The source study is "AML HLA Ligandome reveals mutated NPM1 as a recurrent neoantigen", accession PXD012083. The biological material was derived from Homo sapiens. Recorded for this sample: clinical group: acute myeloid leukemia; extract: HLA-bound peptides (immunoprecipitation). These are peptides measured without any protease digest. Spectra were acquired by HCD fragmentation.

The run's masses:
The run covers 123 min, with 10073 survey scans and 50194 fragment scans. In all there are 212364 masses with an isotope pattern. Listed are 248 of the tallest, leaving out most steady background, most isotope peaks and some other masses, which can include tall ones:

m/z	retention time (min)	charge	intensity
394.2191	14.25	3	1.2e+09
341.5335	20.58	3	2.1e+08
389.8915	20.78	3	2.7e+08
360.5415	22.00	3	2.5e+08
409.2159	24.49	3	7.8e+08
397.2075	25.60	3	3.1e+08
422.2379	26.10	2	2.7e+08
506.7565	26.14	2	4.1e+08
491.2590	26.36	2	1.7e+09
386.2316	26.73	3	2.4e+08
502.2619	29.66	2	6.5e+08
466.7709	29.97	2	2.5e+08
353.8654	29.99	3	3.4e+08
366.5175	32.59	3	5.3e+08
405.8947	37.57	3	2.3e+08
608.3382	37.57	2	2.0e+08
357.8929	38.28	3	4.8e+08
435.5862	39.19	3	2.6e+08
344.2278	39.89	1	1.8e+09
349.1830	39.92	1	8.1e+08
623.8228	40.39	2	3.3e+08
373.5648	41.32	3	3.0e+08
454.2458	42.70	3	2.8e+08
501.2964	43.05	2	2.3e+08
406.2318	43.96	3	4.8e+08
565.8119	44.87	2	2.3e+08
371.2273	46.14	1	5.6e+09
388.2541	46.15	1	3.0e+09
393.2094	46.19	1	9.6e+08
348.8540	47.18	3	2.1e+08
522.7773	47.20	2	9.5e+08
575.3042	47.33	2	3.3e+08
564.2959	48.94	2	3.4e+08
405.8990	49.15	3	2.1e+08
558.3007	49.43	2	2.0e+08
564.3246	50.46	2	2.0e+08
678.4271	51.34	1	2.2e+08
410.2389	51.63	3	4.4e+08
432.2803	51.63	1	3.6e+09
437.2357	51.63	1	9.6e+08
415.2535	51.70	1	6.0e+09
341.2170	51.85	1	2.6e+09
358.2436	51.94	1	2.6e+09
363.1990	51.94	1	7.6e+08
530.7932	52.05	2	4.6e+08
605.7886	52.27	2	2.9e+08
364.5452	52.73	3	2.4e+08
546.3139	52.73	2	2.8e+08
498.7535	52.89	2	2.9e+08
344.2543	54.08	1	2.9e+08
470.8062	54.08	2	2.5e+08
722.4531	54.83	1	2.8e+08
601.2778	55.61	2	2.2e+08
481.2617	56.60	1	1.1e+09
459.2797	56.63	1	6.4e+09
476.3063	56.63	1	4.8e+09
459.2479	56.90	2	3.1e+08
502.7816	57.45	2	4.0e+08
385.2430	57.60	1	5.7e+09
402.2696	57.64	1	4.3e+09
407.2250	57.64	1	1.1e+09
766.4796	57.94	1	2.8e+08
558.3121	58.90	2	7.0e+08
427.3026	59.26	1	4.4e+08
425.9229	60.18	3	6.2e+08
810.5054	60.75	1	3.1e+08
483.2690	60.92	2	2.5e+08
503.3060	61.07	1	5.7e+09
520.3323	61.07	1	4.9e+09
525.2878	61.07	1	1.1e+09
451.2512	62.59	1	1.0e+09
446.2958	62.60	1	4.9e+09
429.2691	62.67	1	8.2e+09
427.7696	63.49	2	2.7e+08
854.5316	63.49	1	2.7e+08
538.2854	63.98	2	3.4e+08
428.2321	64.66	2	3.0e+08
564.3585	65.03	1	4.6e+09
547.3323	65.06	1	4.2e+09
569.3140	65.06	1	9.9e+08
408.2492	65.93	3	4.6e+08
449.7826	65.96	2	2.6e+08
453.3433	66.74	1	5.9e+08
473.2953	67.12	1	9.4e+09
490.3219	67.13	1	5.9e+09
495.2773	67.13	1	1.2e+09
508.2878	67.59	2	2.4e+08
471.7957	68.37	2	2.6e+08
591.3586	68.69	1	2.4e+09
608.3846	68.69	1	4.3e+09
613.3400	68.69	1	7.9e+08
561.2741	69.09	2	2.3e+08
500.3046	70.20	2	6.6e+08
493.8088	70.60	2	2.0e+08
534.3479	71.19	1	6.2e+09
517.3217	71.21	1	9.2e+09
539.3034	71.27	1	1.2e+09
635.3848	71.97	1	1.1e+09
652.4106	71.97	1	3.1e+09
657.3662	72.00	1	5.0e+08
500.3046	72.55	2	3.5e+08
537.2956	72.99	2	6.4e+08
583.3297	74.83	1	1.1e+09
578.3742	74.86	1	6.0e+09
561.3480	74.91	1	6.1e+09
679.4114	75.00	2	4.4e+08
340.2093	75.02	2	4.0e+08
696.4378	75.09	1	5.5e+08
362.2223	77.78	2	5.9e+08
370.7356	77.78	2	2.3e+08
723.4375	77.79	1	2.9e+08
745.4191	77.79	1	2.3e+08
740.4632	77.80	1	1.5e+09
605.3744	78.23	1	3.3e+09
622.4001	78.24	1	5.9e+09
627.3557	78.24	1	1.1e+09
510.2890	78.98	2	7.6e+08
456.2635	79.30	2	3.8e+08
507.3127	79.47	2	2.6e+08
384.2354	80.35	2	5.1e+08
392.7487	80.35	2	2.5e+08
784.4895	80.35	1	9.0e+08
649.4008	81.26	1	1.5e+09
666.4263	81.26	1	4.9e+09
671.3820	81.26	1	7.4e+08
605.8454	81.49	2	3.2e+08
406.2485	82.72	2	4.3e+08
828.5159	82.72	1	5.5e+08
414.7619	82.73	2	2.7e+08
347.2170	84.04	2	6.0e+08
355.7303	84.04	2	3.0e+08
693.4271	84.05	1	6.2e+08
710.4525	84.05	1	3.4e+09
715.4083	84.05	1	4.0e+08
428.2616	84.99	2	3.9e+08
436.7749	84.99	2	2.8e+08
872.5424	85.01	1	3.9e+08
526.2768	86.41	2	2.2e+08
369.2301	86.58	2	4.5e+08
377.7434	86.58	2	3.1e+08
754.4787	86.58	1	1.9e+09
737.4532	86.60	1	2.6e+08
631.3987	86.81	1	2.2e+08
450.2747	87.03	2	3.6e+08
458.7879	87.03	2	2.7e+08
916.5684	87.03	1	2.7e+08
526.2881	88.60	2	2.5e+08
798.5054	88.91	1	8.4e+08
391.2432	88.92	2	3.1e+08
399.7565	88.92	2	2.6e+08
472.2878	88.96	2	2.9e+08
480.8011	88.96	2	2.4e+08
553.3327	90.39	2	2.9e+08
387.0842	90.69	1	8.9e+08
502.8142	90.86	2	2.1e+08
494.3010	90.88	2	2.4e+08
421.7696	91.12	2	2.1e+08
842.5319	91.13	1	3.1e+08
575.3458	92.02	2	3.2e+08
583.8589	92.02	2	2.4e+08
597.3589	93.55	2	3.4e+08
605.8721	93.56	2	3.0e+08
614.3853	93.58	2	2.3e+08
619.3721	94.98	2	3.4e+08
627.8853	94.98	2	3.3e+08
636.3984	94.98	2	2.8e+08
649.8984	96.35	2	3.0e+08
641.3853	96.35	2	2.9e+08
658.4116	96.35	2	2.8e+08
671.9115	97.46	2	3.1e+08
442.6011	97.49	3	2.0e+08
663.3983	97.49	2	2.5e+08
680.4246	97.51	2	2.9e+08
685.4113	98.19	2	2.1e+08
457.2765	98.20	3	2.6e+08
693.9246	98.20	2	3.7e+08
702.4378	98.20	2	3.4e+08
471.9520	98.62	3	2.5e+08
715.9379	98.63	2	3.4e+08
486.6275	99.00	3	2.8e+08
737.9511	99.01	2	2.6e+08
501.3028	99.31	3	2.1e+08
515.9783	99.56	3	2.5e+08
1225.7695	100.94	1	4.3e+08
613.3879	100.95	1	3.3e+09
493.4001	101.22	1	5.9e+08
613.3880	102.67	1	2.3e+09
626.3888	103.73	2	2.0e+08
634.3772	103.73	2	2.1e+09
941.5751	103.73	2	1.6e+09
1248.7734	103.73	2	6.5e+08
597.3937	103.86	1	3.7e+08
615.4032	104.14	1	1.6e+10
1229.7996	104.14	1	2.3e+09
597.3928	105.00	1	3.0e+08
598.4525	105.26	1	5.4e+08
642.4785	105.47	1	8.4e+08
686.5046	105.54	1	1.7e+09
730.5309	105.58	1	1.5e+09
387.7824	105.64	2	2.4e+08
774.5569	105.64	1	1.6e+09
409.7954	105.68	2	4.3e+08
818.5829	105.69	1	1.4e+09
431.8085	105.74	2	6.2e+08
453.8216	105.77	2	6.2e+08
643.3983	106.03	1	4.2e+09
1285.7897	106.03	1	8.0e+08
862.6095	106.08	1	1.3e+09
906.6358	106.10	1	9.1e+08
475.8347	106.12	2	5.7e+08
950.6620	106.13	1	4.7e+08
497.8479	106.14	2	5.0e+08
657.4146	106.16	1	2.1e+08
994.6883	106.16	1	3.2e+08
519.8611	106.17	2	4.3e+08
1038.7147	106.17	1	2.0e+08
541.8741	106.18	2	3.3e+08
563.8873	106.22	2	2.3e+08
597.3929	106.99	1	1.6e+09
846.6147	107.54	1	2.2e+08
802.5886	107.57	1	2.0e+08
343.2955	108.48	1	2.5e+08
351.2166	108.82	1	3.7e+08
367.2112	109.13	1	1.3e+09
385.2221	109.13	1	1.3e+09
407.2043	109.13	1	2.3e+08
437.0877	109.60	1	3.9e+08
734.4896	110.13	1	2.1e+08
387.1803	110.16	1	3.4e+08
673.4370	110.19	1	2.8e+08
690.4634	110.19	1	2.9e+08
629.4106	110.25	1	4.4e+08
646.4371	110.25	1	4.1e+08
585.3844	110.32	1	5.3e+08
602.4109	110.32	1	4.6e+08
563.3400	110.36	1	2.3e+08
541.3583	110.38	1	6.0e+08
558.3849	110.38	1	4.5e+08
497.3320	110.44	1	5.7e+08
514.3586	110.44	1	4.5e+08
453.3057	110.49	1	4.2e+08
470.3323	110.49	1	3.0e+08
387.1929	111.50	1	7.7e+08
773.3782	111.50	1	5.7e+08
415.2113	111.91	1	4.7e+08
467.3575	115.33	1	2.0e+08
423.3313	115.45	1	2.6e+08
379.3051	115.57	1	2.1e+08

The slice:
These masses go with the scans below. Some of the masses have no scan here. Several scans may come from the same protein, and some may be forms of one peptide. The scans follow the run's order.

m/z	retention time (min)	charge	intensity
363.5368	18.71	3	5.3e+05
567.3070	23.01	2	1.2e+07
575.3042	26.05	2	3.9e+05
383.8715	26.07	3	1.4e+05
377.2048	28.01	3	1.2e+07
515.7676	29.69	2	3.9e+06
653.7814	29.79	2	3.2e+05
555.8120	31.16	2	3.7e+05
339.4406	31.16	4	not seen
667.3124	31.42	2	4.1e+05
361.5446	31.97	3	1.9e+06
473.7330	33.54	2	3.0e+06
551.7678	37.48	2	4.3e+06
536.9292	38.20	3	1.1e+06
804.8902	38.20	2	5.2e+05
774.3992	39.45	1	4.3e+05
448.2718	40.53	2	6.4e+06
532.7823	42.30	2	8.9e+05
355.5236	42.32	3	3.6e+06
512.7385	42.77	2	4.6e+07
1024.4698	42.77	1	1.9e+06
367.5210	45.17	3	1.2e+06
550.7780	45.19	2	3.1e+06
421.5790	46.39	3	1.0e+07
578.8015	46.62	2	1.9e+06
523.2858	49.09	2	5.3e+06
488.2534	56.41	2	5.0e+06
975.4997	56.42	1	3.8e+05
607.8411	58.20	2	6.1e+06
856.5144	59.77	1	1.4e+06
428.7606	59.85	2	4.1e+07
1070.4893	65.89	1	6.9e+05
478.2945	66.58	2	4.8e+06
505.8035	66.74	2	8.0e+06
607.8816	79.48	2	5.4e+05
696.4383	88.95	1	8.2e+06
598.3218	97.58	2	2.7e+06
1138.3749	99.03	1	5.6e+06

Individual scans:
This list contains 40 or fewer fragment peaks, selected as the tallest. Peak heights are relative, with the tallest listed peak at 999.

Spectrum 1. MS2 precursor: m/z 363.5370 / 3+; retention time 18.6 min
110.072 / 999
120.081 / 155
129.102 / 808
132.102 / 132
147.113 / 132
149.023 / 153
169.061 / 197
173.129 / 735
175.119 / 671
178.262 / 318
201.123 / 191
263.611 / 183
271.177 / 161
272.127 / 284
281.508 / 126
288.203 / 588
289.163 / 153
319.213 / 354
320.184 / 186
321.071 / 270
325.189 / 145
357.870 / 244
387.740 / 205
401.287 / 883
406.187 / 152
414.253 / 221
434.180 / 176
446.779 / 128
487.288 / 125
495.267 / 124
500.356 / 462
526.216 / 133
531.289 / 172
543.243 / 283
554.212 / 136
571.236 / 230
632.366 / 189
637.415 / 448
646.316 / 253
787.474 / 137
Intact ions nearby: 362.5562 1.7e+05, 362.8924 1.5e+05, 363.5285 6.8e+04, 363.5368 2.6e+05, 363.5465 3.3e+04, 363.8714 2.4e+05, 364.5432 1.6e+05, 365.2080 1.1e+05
ID: EGQHHVILR
Posterior probability: 99%
Next best: nothing close
Protein: Trafficking protein particle complex subunit 8 (TRAPPC8, Q9Y2L5)
Annotated peaks: 110.072 [H immonium] | 401.287 [y3] | 175.119 [y1] | 288.203 [y2] | 500.356 [y4] | 637.415 [y5] | 319.213 [y5^2+] | 571.236 [b5-18] | 387.740 [y6^2+] | 169.061 [b2-18] | 434.180 [b4-18] | 271.177 [y2-17]

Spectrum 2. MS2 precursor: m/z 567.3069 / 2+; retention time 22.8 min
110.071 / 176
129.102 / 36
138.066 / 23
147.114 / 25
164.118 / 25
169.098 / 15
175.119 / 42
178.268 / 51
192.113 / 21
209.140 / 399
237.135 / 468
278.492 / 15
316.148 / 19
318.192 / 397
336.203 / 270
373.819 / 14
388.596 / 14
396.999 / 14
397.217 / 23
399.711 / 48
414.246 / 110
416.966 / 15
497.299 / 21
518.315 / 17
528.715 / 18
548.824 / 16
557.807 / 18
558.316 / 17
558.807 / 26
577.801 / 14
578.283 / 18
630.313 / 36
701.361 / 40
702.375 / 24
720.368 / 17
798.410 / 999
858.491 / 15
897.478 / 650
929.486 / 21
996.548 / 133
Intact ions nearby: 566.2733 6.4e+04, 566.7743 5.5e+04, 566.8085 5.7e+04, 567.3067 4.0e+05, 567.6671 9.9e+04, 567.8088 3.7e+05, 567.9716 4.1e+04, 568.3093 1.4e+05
ID: HVVPASEPAAR
Posterior probability: 99%
Next best: nothing close
Protein: Protein naked cuticle homolog 2 (NKD2, Q969F2)
Annotated peaks: 798.410 [y8] | 897.478 [y9] | 237.135 [b2] | 209.140 [a2] | 318.192 [b3-18] | 336.203 [b3] | 110.071 [H immonium] | 996.548 [y10] | 414.246 [y4] | 399.711 [y8^2+] | 175.119 [y1] | 701.361 [y7] | 397.217 [y4-17] | 720.368 [b7] | 169.098 [internal-PA]

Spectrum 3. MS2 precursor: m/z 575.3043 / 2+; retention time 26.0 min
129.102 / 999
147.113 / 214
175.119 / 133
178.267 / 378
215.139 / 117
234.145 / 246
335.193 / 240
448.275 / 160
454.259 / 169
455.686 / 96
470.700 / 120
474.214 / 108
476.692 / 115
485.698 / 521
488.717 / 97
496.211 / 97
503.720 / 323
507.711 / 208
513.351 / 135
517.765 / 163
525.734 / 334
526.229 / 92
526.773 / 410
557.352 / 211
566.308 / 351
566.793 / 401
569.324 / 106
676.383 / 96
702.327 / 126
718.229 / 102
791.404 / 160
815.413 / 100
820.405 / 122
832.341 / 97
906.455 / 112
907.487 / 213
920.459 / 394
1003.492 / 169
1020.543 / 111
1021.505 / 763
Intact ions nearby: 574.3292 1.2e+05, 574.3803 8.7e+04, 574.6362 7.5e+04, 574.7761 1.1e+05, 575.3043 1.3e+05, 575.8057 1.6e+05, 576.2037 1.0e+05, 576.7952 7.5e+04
ID: KTEDEVLTSK
Posterior probability: 99%
Next best: nothing close
Protein: Telomerase RNA component interacting RNase (TRIR, Q9BQ61)
Annotated peaks: 129.102 [y1-18] | 1021.505 [y9] | 566.793 [precursor-17^2+] | 920.459 [y8] | 566.308 [precursor-18^2+] | 234.145 [y2] | 335.193 [y3] | 147.113 [y1] | 1003.492 [b9] | 448.275 [y4] | 791.404 [y7] | 702.327 [b6] | 474.214 [b4] | 815.413 [b7] | 676.383 [y6]

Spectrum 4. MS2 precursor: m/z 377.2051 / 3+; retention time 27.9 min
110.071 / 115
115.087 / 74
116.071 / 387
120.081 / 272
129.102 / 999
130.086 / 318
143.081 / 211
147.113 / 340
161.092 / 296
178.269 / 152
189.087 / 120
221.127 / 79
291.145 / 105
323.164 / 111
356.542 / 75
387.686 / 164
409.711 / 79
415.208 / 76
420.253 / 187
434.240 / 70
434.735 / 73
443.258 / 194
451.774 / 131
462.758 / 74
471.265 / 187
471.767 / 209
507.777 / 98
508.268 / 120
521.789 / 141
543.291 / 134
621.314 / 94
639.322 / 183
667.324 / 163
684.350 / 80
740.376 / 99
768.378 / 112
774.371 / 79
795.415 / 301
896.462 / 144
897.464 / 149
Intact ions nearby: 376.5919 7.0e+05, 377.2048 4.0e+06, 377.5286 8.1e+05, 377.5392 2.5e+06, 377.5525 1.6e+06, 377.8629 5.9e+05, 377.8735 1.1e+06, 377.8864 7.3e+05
ID: none found

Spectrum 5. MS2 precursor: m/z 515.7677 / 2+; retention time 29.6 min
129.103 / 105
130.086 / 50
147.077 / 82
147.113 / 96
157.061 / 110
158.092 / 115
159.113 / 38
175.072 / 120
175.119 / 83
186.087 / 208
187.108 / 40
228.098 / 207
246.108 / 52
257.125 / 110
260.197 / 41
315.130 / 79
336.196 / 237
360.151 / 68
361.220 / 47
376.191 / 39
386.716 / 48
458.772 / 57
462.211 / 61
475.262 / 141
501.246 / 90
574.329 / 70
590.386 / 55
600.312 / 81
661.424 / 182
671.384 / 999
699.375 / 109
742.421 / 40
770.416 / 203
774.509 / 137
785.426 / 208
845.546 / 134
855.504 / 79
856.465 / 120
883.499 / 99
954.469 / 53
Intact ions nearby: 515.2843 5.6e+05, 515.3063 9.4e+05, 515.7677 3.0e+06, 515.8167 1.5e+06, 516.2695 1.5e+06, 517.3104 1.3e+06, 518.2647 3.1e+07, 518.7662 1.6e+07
ID: SSANPVNSVR
Posterior probability: 99%
Next best: nothing close
Protein: Kinesin-like protein KIF2C (KIF2C, Q99661)
Annotated peaks: 671.384 [y6] | 336.196 [y6^2+] | 186.087 [internal-AN] | 785.426 [y7] | 228.098 [b3-18] | 475.262 [y4] | 856.465 [y8] | 175.072 [b2] | 158.092 [y1-17] | 157.061 [b2-18] | 175.119 [y1] | 147.077 [a2] | 574.329 [y5] | 360.151 [b4] | 246.108 [b3] | 361.220 [y3] | 187.108 [internal-SV] | 159.113 [internal-SV-28]

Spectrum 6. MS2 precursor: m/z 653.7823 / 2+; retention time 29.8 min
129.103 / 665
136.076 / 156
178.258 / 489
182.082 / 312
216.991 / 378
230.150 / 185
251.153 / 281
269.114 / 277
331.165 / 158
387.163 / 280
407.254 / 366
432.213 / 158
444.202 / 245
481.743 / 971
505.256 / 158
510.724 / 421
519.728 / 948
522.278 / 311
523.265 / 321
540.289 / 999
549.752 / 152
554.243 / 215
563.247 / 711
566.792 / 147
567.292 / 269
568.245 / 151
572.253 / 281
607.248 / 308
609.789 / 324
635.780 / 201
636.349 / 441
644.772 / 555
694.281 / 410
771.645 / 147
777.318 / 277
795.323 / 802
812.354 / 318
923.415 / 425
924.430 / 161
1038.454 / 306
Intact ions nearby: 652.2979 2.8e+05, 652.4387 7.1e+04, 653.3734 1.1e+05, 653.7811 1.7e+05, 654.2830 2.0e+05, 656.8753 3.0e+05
ID: RDDGYSTKDSY
Posterior probability: 99%
Next best: nothing close
Protein: RNA-binding motif protein, X chromosome (RBMX, P38159) (or a close relative)
Annotated peaks: 519.728 [b9^2+] | 795.323 [b7] | 563.247 [b10^2+] | 644.772 [precursor-18^2+] | 923.415 [b8] | 510.724 [b9-18^2+] | 694.281 [b6] | 182.082 [y1] | 607.248 [b5] | 1038.454 [b9] | 387.163 [b3] | 777.318 [b7-18] | 269.114 [y2] | 554.243 [b10-18^2+] | 230.150 [internal-TK] | 432.213 [internal-STKD] | 136.076 [Y immonium]

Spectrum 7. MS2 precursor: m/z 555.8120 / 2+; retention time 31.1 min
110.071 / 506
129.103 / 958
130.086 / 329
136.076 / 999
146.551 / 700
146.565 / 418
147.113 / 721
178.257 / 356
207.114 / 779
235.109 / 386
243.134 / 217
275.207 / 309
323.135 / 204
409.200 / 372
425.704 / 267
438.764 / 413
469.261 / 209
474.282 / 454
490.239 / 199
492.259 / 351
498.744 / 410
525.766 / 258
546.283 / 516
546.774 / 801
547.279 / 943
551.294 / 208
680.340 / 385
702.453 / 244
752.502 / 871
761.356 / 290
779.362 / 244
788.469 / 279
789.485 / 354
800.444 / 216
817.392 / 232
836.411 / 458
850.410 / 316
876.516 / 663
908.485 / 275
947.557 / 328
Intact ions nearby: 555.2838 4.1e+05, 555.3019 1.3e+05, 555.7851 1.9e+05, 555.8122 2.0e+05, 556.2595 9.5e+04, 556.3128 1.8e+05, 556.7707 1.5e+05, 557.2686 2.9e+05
ID: YASSKDAIKK
Posterior probability: 99%
Next best: nothing close
Protein: Cofilin-1 (CFL1, P23528) (or a close relative)
Annotated peaks: 136.076 [Y immonium] | 129.103 [y1-18] | 207.114 [a2] | 147.113 [y1] | 876.516 [y8] | 836.411 [b8] | 474.282 [y9^2+] | 438.764 [y8^2+] | 235.109 [b2] | 789.485 [y7] | 130.086 [y1-17] | 947.557 [y9] | 275.207 [y2] | 702.453 [y6]

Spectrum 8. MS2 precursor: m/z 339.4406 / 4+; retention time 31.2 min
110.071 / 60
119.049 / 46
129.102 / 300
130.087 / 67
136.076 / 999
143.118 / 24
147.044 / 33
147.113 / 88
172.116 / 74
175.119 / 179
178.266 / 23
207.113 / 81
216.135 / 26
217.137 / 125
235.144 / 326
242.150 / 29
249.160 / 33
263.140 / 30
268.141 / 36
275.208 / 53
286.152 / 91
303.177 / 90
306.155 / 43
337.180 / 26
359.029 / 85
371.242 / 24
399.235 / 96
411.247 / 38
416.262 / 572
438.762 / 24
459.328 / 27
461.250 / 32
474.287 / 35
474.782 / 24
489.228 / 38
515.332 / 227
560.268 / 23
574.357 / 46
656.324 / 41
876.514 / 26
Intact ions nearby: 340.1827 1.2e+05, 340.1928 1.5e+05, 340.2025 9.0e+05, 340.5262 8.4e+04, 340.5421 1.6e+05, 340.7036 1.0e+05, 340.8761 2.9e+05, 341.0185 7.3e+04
Relative to scan 7, this peptide measures about 244.12 Da heavier. Recurring here: that scan's y1, y2, y8 and y8^2+.
ID: MIYASSKDAIKK
Posterior probability: 99%
Next best: nothing close
Protein: Cofilin-1 (CFL1, P23528) (or a close relative)
Annotated peaks: 136.076 [Y immonium] | 129.102 [y1-18] | 217.137 [a2] | 147.113 [y1] | 130.087 [y1-17] | 275.208 [y2] | 574.357 [y5] | 459.328 [y4] | 876.514 [y8] | 438.762 [y8^2+]

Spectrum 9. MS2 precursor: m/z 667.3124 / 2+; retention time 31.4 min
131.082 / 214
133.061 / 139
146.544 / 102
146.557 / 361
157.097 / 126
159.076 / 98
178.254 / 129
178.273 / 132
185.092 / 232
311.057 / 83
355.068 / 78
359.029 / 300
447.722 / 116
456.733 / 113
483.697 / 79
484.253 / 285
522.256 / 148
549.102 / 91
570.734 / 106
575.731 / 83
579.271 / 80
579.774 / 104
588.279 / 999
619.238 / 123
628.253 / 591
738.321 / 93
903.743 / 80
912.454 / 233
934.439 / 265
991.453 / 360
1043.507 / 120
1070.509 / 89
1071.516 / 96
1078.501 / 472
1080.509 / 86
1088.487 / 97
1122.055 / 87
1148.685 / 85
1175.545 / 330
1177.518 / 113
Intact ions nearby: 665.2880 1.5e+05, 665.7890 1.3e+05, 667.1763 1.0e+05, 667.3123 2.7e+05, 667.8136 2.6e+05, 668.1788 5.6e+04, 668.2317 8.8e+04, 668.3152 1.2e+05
ID: SAPSGPVRSSSGMGG
Posterior probability: 99%
Next best: nothing close
Protein: RNA-binding motif protein, X chromosome (RBMX, P38159)
Annotated peaks: 588.279 [y13^2+] | 1078.501 [y12] | 991.453 [y11] | 1175.545 [y13] | 934.439 [y10] | 185.092 [internal-PS] | 131.082 [a2] | 133.061 [y2] | 157.097 [internal-PS-28] | 579.774 [y13-18^2+ 13C] | 159.076 [b2] | 1071.516 [b12 13C] | 738.321 [y8] | 1070.509 [b12] | 579.271 [y13-18^2+]

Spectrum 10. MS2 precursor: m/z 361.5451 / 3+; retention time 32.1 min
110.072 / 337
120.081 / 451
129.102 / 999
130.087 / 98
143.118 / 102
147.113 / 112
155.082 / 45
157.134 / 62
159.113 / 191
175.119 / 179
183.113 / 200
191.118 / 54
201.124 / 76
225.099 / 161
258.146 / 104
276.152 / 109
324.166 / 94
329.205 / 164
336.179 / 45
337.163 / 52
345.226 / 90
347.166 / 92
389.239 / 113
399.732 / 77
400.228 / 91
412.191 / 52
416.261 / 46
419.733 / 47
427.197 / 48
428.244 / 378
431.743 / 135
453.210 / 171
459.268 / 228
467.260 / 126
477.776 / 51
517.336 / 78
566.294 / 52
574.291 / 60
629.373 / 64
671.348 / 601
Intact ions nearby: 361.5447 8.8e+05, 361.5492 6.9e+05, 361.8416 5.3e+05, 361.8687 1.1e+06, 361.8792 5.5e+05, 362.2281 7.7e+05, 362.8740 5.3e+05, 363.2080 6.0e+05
ID: HSVEIKIEK
Posterior probability: 99%
Next best: nothing close
Protein: Scaffold attachment factor B2 (SAFB2, Q14151)
Annotated peaks: 129.102 [y1-18] | 110.072 [H immonium] | 453.210 [b4] | 225.099 [b2] | 389.239 [y3] | 147.113 [y1] | 276.152 [y2] | 258.146 [y2-18] | 130.087 [y1-17] | 324.166 [b3] | 517.336 [y4] | 566.294 [b5]

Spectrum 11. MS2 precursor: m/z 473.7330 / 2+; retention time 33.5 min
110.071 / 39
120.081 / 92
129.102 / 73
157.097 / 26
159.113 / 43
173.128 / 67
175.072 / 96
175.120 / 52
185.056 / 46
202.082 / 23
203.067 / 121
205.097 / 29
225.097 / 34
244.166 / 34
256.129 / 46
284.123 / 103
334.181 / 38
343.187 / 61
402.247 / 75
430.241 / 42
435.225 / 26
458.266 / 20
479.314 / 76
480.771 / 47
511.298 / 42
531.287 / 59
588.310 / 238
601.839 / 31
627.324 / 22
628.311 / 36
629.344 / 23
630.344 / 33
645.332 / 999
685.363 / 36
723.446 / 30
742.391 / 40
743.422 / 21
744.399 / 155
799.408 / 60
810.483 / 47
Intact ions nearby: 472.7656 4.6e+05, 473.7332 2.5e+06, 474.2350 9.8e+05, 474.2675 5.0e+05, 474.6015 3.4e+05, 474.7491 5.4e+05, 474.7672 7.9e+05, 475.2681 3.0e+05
ID: DSVGGELNR
Posterior probability: 99%
Next best: nothing close
Protein: Kelch repeat and BTB domain-containing protein 2 (KBTBD2, Q8IY47)
Annotated peaks: 645.332 [y6] | 588.310 [y5] | 744.399 [y7] | 203.067 [b2] | 284.123 [b3-18] | 175.072 [a2] | 402.247 [y3] | 129.102 [internal-VG-28] | 531.287 [y4] | 175.120 [y1] | 185.056 [b2-18] | 628.311 [y6-17] | 157.097 [internal-VG] | 627.324 [y6-18]

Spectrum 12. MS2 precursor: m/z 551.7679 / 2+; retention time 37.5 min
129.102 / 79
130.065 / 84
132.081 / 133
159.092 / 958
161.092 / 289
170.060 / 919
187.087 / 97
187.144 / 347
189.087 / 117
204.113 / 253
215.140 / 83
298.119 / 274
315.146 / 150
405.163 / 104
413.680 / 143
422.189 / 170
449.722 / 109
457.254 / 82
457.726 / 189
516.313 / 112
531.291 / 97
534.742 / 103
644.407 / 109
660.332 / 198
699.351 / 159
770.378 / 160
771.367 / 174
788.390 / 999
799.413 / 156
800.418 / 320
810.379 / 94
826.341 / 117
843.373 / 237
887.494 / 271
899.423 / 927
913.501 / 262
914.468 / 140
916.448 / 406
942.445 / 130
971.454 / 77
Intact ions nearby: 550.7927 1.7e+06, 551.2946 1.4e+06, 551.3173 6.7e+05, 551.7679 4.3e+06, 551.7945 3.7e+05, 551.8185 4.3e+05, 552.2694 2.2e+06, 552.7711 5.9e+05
ID: WQQERDVAA
Posterior probability: 99%
Next best: nothing close
Protein: Transport and Golgi organization protein 1 homolog (MIA3, Q5JRA6)
Annotated peaks: 788.390 [y7] | 159.092 [W immonium] | 899.423 [y8-17] | 916.448 [y8] | 161.092 [y2] | 298.119 [b2-17] | 843.373 [b6] | 660.332 [y6] | 771.367 [y7-17] | 422.189 [b6^2+] | 770.378 [y7-18] | 315.146 [b2] | 413.680 [b6-17^2+] | 942.445 [b7] | 826.341 [b6-17] | 449.722 [y8-18^2+] | 531.291 [y5]

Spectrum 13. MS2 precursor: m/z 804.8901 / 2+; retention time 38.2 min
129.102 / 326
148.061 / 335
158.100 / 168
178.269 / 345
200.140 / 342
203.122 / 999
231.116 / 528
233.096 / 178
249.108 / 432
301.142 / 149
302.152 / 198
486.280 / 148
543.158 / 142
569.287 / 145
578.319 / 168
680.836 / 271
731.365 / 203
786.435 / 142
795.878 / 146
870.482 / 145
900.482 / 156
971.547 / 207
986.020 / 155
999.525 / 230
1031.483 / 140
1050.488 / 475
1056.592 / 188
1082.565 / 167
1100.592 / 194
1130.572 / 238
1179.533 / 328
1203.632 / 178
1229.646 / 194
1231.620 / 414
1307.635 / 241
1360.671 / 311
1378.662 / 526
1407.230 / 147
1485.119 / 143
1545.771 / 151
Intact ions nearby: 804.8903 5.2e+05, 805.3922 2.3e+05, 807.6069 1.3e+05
ID: MVAKEARNVTMETE
Posterior probability: 99%
Next best: nothing close
Protein: Signal recognition particle 9 kDa protein (SRP9, P49458)
Annotated peaks: 203.122 [a2] | 231.116 [b2] | 1378.662 [y12] | 1050.488 [y9] | 249.108 [y2] | 1231.620 [b11] | 200.140 [internal-AK] | 148.061 [y1] | 1179.533 [y10] | 1360.671 [b12] | 680.836 [b12^2+] | 1307.635 [y11] | 731.365 [b13^2+] | 302.152 [b3] | 1100.592 [b10] | 233.096 [internal-TM] | 1203.632 [a11] | 1082.565 [b10-18] | 900.482 [b8] | 795.878 [precursor-18^2+] | 786.435 [b7]

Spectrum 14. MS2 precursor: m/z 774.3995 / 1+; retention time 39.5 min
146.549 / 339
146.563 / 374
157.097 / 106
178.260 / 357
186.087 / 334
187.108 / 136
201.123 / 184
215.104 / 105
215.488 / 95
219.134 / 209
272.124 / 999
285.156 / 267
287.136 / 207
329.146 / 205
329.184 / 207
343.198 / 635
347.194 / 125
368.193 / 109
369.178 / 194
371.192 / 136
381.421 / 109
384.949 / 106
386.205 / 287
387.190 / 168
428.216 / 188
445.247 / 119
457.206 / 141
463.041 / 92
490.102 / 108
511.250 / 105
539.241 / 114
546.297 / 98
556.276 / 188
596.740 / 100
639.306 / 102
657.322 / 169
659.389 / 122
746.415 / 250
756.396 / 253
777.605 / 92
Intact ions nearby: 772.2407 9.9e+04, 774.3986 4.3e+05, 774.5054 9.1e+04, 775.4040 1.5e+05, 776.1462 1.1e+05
ID: VGDVGQTV
Posterior probability: 99%
Next best: nothing close
Protein: Cofilin-1 (CFL1, P23528)
Annotated peaks: 272.124 [b3] | 343.198 [a4] | 386.205 [y4-18] | 285.156 [internal-VGQ] | 756.396 [precursor-18] | 219.134 [y2] | 329.184 [y3-18] | 287.136 [internal-GQT] | 329.146 [internal-GDVG] | 428.216 [b5] | 556.276 [b6] | 201.123 [y2-18] | 657.322 [b7] | 387.190 [y4-17] | 371.192 [b4] | 347.194 [y3] | 539.241 [b6-17] | 157.097 [b2] | 639.306 [b7-18]

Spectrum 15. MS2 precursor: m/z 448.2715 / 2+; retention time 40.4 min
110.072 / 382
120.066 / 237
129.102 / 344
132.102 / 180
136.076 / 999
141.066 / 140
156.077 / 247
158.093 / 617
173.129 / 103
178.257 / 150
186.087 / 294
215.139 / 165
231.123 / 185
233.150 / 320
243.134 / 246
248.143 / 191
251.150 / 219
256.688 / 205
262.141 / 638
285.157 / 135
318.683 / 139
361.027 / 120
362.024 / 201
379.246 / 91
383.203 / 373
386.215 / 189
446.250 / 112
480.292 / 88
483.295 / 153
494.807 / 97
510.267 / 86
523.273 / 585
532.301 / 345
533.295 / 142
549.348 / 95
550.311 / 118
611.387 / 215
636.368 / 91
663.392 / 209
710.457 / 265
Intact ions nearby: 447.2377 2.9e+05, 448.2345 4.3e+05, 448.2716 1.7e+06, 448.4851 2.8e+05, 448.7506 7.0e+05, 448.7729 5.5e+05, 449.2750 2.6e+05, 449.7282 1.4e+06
ID: NAVKHLTL
Posterior probability: 99%
Next best: nothing close
Protein: Intermembrane lipid transfer protein VPS13B (VPS13B, Q7Z7G8)
Annotated peaks: 158.093 [a2] | 110.072 [H immonium] | 532.301 [b5-18] | 233.150 [y2] | 186.087 [b2] | 710.457 [y6] | 611.387 [y5] | 663.392 [b6] | 132.102 [y1] | 215.139 [y2-18] | 483.295 [y4] | 285.157 [b3] | 550.311 [b5] | 379.246 [internal-KHL] | 480.292 [internal-KHLT]

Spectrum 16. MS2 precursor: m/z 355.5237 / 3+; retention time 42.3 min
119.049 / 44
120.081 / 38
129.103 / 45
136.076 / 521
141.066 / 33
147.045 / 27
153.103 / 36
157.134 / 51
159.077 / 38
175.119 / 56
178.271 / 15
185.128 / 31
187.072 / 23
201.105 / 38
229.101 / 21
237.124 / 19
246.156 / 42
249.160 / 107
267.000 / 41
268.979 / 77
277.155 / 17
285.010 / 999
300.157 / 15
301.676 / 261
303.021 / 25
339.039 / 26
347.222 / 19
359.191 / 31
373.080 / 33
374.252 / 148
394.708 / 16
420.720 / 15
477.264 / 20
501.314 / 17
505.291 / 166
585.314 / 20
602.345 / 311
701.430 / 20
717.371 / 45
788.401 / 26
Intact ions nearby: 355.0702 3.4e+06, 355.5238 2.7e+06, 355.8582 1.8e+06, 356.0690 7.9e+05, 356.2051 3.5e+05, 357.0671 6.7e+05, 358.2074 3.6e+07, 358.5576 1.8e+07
ID: YLADPMKAR
Posterior probability: 99%
Next best: nothing close
Protein: Signal recognition particle 9 kDa protein (SRP9, P49458)
Annotated peaks: 136.076 [Y immonium] | 602.345 [y5] | 301.676 [y5^2+] | 505.291 [y4] | 374.252 [y3] | 249.160 [a2] | 175.119 [y1] | 157.134 [internal-LA-28] | 717.371 [y6] | 246.156 [y2] | 201.105 [internal-PM-28] | 159.077 [internal-AD-28] | 359.191 [y6^2+] | 185.128 [internal-LA] | 187.072 [internal-AD] | 229.101 [internal-PM] | 585.314 [y5-17] | 277.155 [b2] | 394.708 [y7^2+] | 300.157 [internal-LAD]

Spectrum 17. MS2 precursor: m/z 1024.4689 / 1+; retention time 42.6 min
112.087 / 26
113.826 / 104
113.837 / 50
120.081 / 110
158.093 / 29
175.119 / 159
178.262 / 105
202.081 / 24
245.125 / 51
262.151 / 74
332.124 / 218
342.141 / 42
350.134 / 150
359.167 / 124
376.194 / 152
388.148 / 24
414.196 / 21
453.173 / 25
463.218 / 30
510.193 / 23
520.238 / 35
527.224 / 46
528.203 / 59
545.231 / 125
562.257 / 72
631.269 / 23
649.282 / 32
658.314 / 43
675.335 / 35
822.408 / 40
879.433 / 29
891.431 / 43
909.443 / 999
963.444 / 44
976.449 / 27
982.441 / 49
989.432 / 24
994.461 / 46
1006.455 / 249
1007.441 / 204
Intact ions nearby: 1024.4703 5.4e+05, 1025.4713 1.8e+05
ID: DSFIGENSR
Posterior probability: 99%
Next best: nothing close
Protein: Kinesin-like protein KIF2C (KIF2C, Q99661) (or a close relative)
Annotated peaks: 909.443 [y8] | 1006.455 [precursor-18] | 1007.441 [precursor-17] | 175.119 [y1] | 376.194 [y3] | 350.134 [b3] | 545.231 [y5-17] | 120.081 [F immonium] | 262.151 [y2] | 562.257 [y5] | 891.431 [y8-18] | 658.314 [y6-17] | 822.408 [y7] | 675.335 [y6] | 520.238 [b5] | 649.282 [b6] | 463.218 [b4] | 112.087 [R-17 immonium] | 388.148 [internal-GENS] | 202.081 [internal-NS] | 631.269 [b6-18] | 414.196 [internal-IGEN]

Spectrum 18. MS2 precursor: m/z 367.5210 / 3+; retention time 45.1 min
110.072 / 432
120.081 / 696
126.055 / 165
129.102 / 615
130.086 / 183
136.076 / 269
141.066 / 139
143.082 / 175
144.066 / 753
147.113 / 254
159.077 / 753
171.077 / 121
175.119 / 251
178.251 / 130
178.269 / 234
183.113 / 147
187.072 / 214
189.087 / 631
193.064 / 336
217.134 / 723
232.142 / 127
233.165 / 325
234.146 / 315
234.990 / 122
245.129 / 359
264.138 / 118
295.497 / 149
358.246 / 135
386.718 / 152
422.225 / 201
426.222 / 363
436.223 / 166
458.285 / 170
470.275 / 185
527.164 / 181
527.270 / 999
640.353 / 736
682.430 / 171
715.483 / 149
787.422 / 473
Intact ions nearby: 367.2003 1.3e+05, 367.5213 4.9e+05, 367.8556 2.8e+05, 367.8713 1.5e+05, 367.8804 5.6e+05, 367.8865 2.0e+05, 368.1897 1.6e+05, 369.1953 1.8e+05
ID: DTPFLTGHGR
Posterior probability: 99%
Next best: nothing close
Protein: Caspase recruitment domain-containing protein 19 (CARD19, Q96LW7)
Annotated peaks: 527.270 [y5] | 640.353 [y6] | 120.081 [F immonium] | 189.087 [a2] | 787.422 [y7] | 110.072 [H immonium] | 426.222 [y4] | 175.119 [y1] | 295.497 [y8^3+] | 232.142 [y2] | 264.138 [y5^2+]

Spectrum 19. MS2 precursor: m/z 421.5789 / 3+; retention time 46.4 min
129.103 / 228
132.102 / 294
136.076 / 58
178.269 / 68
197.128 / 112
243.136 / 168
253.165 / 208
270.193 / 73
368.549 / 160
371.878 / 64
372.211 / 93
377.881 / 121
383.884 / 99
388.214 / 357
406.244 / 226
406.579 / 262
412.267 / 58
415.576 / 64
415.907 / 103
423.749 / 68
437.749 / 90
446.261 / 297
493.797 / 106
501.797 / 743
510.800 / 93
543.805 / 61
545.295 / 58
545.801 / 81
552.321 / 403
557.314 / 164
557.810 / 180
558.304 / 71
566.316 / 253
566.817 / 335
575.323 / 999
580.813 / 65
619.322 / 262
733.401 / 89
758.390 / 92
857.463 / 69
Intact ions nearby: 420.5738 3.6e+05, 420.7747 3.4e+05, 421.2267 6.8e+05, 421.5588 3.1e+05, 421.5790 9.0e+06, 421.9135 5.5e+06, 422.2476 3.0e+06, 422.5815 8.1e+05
ID: LRYADRVKEL
Posterior probability: 99%
Next best: nothing close
Protein: Kinesin-like protein KIF2C (KIF2C, Q99661) (or a close relative)
Annotated peaks: 575.323 [y9^2+] | 501.797 [b8^2+] | 388.214 [b6^2+] | 566.817 [b9^2+ 13C] | 132.102 [y1] | 619.322 [b5] | 566.316 [b9^2+] | 253.165 [b2-17] | 557.810 [b9-17^2+] | 243.136 [y2-18] | 557.314 [b9-18^2+] | 415.907 [precursor-17^3+] | 383.884 [y9^3+] | 372.211 [y3-17] | 758.390 [b6-17] | 437.749 [b7^2+] | 270.193 [b2] | 857.463 [b7-17] | 415.576 [precursor-18^3+] | 136.076 [Y immonium]

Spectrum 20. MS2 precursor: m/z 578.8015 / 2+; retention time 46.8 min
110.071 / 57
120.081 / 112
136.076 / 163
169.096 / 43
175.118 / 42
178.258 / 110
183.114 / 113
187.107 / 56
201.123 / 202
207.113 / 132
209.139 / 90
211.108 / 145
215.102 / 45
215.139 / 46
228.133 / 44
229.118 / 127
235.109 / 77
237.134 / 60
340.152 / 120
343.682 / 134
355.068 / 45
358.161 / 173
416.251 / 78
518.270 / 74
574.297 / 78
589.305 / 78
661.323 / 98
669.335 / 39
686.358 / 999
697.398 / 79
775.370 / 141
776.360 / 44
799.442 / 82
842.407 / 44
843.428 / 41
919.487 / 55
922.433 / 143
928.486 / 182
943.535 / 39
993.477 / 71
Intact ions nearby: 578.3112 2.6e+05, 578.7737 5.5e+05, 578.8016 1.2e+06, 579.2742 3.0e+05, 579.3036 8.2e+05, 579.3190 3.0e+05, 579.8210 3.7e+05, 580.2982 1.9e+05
ID: EVELPAAANSR
Posterior probability: 99%
Next best: nothing close
Protein: Kinesin-like protein KIF2C (KIF2C, Q99661)
Annotated peaks: 686.358 [y7] | 201.123 [a2] | 928.486 [y9] | 358.161 [b3] | 211.108 [b2-18] | 343.682 [y7^2+] | 229.118 [b2] | 340.152 [b3-18] | 799.442 [y8] | 589.305 [y6] | 518.270 [y5] | 169.096 [internal-PA] | 175.118 [y1] | 669.335 [y7-17]
Apparently also in the isolation window: YAFNSGNVER (2+), giving 235.109 [b2] | 574.297 [y5] | 661.323 [y6] | 775.370 [y7] | 922.433 [y8] | 993.477 [y9]

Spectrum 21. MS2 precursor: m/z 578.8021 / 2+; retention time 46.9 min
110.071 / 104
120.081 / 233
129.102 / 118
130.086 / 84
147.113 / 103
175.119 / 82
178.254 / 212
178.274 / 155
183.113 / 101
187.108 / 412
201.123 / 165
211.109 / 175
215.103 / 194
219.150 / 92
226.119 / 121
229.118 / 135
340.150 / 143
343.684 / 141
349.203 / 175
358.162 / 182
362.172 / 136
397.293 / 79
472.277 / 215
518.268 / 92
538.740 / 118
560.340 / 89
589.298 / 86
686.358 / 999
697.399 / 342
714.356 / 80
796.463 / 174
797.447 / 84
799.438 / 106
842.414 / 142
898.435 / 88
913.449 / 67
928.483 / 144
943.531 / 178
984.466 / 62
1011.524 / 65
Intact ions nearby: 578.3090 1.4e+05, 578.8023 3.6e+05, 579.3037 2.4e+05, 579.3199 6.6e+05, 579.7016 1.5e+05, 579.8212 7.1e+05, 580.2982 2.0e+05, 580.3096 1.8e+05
The same precursor as scan 20 and at about the same time. Shared peaks include that scan's b2, b3, y1, y5, y7, y7^2+, y8 and y9.
ID: EVELPAAANSR
Posterior probability: 99%
Next best: nothing close
Protein: Kinesin-like protein KIF2C (KIF2C, Q99661)
Annotated peaks: 686.358 [y7] | 358.162 [b3] | 211.109 [b2-18] | 201.123 [a2] | 928.483 [y9] | 340.150 [b3-18] | 343.684 [y7^2+] | 229.118 [b2] | 799.438 [y8] | 518.268 [y5] | 175.119 [y1]
Apparently also in the isolation window: DVFVHQTAIK (2+), giving 147.113 [y1] | 215.103 [b2] | 362.172 [b3] | 560.340 [y5] | 697.399 [y6] | 796.463 [y7] | 898.435 [b8] | 943.531 [y8] | 1011.524 [b9]

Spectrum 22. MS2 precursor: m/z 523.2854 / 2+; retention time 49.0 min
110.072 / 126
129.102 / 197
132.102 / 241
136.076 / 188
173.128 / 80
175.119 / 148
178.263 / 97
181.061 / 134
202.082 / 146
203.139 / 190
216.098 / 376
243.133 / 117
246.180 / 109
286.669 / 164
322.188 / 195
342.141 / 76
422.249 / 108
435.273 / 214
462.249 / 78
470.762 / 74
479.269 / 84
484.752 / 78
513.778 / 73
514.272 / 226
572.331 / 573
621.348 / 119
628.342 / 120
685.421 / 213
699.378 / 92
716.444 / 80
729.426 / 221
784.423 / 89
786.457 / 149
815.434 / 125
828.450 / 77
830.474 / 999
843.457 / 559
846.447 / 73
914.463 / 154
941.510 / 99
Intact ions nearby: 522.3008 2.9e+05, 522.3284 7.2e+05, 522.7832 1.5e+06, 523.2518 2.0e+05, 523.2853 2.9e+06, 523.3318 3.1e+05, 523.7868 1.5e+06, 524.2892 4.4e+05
ID: SQTQRLEAL
Posterior probability: 98%
Next best: nothing close
Protein: Probable ATP-dependent RNA helicase DDX27 (DDX27, Q96GQ7)
Annotated peaks: 830.474 [y7] | 216.098 [b2] | 132.102 [y1] | 514.272 [internal-QTQR] | 729.426 [y6] | 203.139 [y2] | 914.463 [b8] | 941.510 [y8-17] | 470.762 [y8-18^2+]

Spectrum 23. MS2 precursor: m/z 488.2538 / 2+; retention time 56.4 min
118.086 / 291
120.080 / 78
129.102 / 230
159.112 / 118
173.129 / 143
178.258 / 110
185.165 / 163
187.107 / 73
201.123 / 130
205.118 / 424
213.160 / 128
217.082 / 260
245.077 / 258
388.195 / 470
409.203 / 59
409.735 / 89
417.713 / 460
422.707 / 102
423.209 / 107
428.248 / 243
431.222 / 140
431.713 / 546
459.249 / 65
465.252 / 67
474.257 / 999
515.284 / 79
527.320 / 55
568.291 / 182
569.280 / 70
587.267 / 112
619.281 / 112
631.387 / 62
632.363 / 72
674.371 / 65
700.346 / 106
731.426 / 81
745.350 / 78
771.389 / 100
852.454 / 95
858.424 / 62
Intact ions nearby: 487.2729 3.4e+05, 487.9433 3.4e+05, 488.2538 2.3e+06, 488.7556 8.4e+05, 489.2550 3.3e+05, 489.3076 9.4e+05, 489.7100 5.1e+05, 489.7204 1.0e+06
ID: DEVKDLASV
Posterior probability: 99%
Next best: nothing close
Protein: Probable ATP-dependent RNA helicase DDX27 (DDX27, Q96GQ7)
Annotated peaks: 205.118 [y2] | 118.086 [y1] | 217.082 [a2] | 245.077 [b2] | 428.248 [internal-KDLA] | 587.267 [b5] | 700.346 [b6] | 771.389 [b7] | 731.426 [y7] | 187.107 [y2-18] | 632.363 [y6] | 858.424 [b8]

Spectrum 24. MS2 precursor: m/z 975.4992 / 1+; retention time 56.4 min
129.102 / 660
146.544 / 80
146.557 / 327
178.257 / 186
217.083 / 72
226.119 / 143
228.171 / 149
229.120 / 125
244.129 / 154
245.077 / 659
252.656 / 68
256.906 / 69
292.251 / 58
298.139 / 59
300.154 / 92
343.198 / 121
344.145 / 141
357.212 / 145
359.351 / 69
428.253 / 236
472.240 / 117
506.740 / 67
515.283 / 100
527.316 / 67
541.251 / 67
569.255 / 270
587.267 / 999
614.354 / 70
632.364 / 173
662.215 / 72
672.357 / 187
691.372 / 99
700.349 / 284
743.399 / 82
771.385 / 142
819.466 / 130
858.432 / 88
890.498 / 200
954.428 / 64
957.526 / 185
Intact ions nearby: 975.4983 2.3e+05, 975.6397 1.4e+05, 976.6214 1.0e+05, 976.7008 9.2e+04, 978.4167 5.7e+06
The same neutral mass as scan 23, at another charge and at about the same time. The peaks in common include scan 23's b2, b5, b6, b7 and y6.
ID: DEVKDLASV
Posterior probability: 99%
Next best: nothing close
Protein: Probable ATP-dependent RNA helicase DDX27 (DDX27, Q96GQ7)
Annotated peaks: 587.267 [b5] | 245.077 [b2] | 700.349 [b6] | 569.255 [b5-18] | 428.253 [internal-KDLA] | 672.357 [a6] | 632.364 [y6] | 244.129 [internal-KD] | 228.171 [internal-VK] | 357.212 [internal-EVK] | 771.385 [b7] | 344.145 [b3] | 229.120 [internal-EV] | 343.198 [internal-VKD] | 472.240 [b4] | 300.154 [internal-DLA] | 217.083 [a2] | 614.354 [y6-18]

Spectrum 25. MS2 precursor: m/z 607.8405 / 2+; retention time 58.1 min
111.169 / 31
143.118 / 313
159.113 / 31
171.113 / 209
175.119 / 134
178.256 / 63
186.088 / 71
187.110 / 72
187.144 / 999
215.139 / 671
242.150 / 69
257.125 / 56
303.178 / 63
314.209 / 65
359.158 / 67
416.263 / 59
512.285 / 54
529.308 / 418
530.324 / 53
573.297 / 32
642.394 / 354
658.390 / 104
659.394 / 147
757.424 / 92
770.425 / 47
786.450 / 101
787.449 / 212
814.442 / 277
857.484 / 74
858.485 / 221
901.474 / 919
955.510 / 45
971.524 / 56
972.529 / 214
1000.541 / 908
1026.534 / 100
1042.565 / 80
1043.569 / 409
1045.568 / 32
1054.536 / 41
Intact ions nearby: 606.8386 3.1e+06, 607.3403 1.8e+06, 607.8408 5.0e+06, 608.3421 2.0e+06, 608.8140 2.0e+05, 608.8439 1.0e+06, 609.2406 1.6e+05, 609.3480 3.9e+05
ID: TIVSGDIPGTVR
Posterior probability: 99%
Next best: nothing close
Protein: Intermembrane lipid transfer protein VPS13B (VPS13B, Q7Z7G8)
Annotated peaks: 187.144 [a2] | 901.474 [y9] | 1000.541 [y10] | 215.139 [b2] | 529.308 [y5] | 642.394 [y6] | 814.442 [y8] | 175.119 [y1] | 757.424 [y7] | 187.110 [internal-VS] | 359.158 [internal-VSGD] | 314.209 [b3] | 512.285 [y5-17] | 159.113 [internal-VS-28]

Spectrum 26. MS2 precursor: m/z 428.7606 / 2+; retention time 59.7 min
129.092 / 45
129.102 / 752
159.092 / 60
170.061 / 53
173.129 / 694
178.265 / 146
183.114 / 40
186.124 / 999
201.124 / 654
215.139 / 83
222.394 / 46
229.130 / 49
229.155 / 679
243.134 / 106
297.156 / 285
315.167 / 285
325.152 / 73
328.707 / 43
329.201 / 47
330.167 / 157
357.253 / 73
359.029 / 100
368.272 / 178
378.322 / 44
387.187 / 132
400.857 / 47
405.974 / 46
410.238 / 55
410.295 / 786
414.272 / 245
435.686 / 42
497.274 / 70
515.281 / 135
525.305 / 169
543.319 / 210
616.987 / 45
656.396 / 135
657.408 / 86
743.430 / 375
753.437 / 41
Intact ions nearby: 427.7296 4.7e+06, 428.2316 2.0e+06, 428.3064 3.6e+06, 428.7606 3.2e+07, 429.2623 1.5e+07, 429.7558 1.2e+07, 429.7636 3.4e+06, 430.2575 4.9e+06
ID: ISLEGKPL
Posterior probability: 95%
Next best: nothing close
Protein: Cofilin-1 (CFL1, P23528) (or a close relative)
Annotated peaks: 173.129 [a2] | 229.155 [y2] | 201.124 [b2] | 743.430 [y7] | 297.156 [internal-EGK-18] | 315.167 [internal-EGK] | 414.272 [y4] | 543.319 [y5] | 525.305 [y5-18] | 330.167 [internal-SLE] | 656.396 [y6] | 387.187 [internal-SLEG] | 357.253 [y3] | 328.707 [y6^2+] | 183.114 [b2-18]

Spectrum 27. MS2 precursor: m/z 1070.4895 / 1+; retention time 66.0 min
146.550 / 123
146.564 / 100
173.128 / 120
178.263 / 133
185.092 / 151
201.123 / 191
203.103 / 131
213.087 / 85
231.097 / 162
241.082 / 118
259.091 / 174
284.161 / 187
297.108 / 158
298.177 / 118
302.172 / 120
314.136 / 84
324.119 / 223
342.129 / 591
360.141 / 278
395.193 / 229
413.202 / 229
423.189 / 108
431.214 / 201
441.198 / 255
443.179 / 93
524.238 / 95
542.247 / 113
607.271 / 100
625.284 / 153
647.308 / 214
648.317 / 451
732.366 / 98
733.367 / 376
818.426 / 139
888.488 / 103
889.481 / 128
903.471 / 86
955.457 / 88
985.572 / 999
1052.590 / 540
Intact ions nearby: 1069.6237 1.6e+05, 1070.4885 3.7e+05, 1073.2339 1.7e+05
ID: EETVTTLDY
Posterior probability: 90%
Next best: nothing close
Protein: Erbin (ERBIN, Q96RT1)
Annotated peaks: 360.141 [b3] | 441.198 [b4-18] | 259.091 [b2] | 231.097 [a2] | 297.108 [y2] | 542.247 [b5-18]

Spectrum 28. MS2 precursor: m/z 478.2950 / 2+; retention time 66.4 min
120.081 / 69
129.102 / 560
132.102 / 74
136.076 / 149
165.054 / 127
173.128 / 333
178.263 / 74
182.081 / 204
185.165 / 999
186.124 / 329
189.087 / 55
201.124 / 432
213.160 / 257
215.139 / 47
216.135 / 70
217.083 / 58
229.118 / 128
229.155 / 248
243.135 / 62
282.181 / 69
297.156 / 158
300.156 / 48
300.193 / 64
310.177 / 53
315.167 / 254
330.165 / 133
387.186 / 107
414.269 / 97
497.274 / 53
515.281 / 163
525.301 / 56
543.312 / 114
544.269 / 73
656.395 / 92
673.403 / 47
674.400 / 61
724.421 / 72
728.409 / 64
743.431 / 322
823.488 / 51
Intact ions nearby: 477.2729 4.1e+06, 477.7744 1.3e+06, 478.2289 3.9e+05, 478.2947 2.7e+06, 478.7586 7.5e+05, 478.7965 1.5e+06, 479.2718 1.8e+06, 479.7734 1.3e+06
Against scan 26, the neutral mass is about 99.07 Da heavier. The peaks in common include scan 26's y2, y4, y5, y6 and y7. Moved by the same mass: that scan's b2 to 300.193 (b3 here).
ID: VISLEGKPL
Posterior probability: 99%
Next best: nothing close
Protein: Cofilin-1 (CFL1, P23528)
Annotated peaks: 185.165 [a2] | 743.431 [y7] | 213.160 [b2] | 315.167 [internal-EGK] | 229.155 [y2] | 297.156 [internal-EGK-18] | 330.165 [internal-SLE] | 543.312 [y5] | 387.186 [internal-SLEG] | 414.269 [y4] | 656.395 [y6] | 132.102 [y1] | 282.181 [b3-18] | 300.193 [b3] | 525.301 [y5-18] | 300.156 [internal-LEG]

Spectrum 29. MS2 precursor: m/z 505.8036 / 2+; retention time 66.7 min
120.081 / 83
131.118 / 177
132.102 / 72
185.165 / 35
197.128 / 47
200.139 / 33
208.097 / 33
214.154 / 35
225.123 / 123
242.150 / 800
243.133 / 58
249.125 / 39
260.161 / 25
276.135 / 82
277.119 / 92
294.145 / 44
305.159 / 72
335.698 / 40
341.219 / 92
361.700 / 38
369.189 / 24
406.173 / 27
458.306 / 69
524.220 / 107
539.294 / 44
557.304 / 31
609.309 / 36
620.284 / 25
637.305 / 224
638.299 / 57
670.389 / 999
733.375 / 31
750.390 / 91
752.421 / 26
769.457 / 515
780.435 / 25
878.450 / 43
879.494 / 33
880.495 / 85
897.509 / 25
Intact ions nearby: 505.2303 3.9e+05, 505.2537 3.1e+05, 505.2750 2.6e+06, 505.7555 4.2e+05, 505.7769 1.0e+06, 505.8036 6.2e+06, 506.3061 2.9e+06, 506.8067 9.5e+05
ID: LQVPDRAVL
Posterior probability: 98%
Next best: nothing close
Protein: Transport and Golgi organization protein 1 homolog (MIA3, Q5JRA6)
Annotated peaks: 670.389 [y6] | 242.150 [b2] | 769.457 [y7] | 225.123 [b2-17] | 341.219 [b3] | 880.495 [y8-17] | 132.102 [y1] | 458.306 [y4] | 197.128 [internal-VP] | 539.294 [internal-PDRAV] | 335.698 [y6^2+] | 214.154 [a2] | 780.435 [b7] | 897.509 [y8] | 369.189 [internal-PDR]

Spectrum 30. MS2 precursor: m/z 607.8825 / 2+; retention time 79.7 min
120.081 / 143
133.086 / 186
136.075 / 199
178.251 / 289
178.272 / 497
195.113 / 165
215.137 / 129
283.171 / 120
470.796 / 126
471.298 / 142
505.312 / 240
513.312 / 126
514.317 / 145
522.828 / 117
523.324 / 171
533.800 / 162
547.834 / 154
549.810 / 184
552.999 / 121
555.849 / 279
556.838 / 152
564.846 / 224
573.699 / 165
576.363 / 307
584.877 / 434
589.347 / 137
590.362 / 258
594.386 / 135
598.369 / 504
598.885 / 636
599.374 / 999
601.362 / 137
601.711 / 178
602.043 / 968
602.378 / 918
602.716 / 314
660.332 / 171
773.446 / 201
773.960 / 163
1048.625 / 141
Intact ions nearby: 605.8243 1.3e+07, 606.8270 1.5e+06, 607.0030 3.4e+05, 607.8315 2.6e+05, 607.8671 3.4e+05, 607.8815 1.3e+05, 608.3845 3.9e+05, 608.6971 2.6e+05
ID: no reliable match

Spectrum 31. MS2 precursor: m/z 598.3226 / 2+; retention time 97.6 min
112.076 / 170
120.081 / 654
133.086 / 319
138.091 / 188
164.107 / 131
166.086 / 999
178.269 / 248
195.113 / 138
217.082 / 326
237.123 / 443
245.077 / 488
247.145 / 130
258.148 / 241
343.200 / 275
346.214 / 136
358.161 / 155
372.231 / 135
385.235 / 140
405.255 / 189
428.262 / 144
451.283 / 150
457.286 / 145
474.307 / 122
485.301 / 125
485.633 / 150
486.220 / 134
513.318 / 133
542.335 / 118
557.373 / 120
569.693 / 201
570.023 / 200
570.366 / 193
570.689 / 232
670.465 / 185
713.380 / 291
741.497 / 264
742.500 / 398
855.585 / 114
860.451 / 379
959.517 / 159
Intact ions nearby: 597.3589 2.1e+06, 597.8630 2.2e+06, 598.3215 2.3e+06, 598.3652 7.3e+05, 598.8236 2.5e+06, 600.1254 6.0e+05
ID: DELQKVFVAF
Posterior probability: 99%
Next best: nothing close
Protein: Intermembrane lipid transfer protein VPS13B (VPS13B, Q7Z7G8)
Annotated peaks: 166.086 [y1] | 120.081 [F immonium] | 245.077 [b2] | 237.123 [y2] | 860.451 [b7] | 217.082 [a2] | 713.380 [b6] | 959.517 [b8] | 358.161 [b3] | 346.214 [internal-VFV] | 486.220 [b4] | 247.145 [internal-VF] | 474.307 [internal-KVFV]

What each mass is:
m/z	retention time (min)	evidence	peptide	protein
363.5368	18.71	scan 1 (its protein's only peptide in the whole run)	EGQHHVILR	TRAPPC8 (rests on one peptide)
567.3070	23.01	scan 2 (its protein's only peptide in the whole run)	HVVPASEPAAR	NKD2 (rests on one peptide)
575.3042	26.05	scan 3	KTEDEVLTSK	TRIR
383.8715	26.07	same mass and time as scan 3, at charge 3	KTEDEVLTSK	TRIR
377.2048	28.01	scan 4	not assigned	-
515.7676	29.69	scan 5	SSANPVNSVR	KIF2C
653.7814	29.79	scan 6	RDDGYSTKDSY	RBMX (or a close relative)
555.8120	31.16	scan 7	YASSKDAIKK	CFL1 (or a close relative)
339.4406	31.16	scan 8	MIYASSKDAIKK	CFL1 (or a close relative)
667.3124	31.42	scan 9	SAPSGPVRSSSGMGG	RBMX
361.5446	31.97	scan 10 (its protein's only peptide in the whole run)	HSVEIKIEK	SAFB2 (rests on one peptide)
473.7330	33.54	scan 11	DSVGGELNR	KBTBD2
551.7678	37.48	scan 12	WQQERDVAA	MIA3
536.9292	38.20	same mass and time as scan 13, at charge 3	MVAKEARNVTMETE	SRP9
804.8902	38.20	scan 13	MVAKEARNVTMETE	SRP9
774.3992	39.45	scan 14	VGDVGQTV	CFL1
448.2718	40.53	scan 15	NAVKHLTL	VPS13B
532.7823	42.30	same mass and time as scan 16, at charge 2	YLADPMKAR	SRP9
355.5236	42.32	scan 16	YLADPMKAR	SRP9
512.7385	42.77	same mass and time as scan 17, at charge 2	DSFIGENSR	KIF2C (or a close relative)
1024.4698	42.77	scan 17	DSFIGENSR	KIF2C (or a close relative)
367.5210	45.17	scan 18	DTPFLTGHGR	CARD19
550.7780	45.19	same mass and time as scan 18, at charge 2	DTPFLTGHGR	CARD19
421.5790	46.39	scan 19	LRYADRVKEL	KIF2C (or a close relative)
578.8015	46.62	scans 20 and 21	EVELPAAANSR	KIF2C
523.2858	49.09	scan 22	SQTQRLEAL	DDX27
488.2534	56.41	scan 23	DEVKDLASV	DDX27
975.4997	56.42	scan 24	DEVKDLASV	DDX27
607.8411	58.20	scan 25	TIVSGDIPGTVR	VPS13B
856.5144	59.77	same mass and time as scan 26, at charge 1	ISLEGKPL	CFL1 (or a close relative)
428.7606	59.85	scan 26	ISLEGKPL	CFL1 (or a close relative)
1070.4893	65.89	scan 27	EETVTTLDY	ERBIN
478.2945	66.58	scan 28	VISLEGKPL	CFL1
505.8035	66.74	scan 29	LQVPDRAVL	MIA3
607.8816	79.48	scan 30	not assigned	-
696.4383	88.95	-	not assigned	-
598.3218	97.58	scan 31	DELQKVFVAF	VPS13B
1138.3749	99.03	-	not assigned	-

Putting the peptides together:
- Scans 5, 17, 19, 20 and 21: 4 peptides of Kinesin-like protein KIF2C (KIF2C, Q99661). These scans cover residues 130-140, 180-189, 550-558 and 579-588 of its 725 residues. 2 of the peptides could also come from a close relative.
- Scans 6 and 9: 2 peptides of RNA-binding motif protein, X chromosome (RBMX, P38159). These scans cover residues 165-179 and 210-220 of its 391 residues. 1 of the peptides could also come from a close relative.
- Scans 7, 8, 14, 26 and 28: 5 peptides of Cofilin-1 (CFL1, P23528). These scans cover residues 57-64, 115-126 and 158-166 of its 166 residues. 3 of the peptides could also come from a close relative.
- Scans 12 and 29: 2 peptides of Transport and Golgi organization protein 1 homolog (MIA3, Q5JRA6). These scans cover residues 657-665 and 758-766 of its 1907 residues.
- Scans 13 and 16: 2 peptides of Signal recognition particle 9 kDa protein (SRP9, P49458). These scans cover residues 18-26 and 73-86 of its 86 residues.
- Scans 15, 25 and 31: 3 peptides of Intermembrane lipid transfer protein VPS13B (VPS13B, Q7Z7G8). These scans cover residues 1062-1069, 1090-1101 and 2384-2393 of its 4022 residues.
- Scans 22, 23 and 24: 2 peptides of Probable ATP-dependent RNA helicase DDX27 (DDX27, Q96GQ7). These scans cover residues 376-384 and 467-475 of its 765 residues.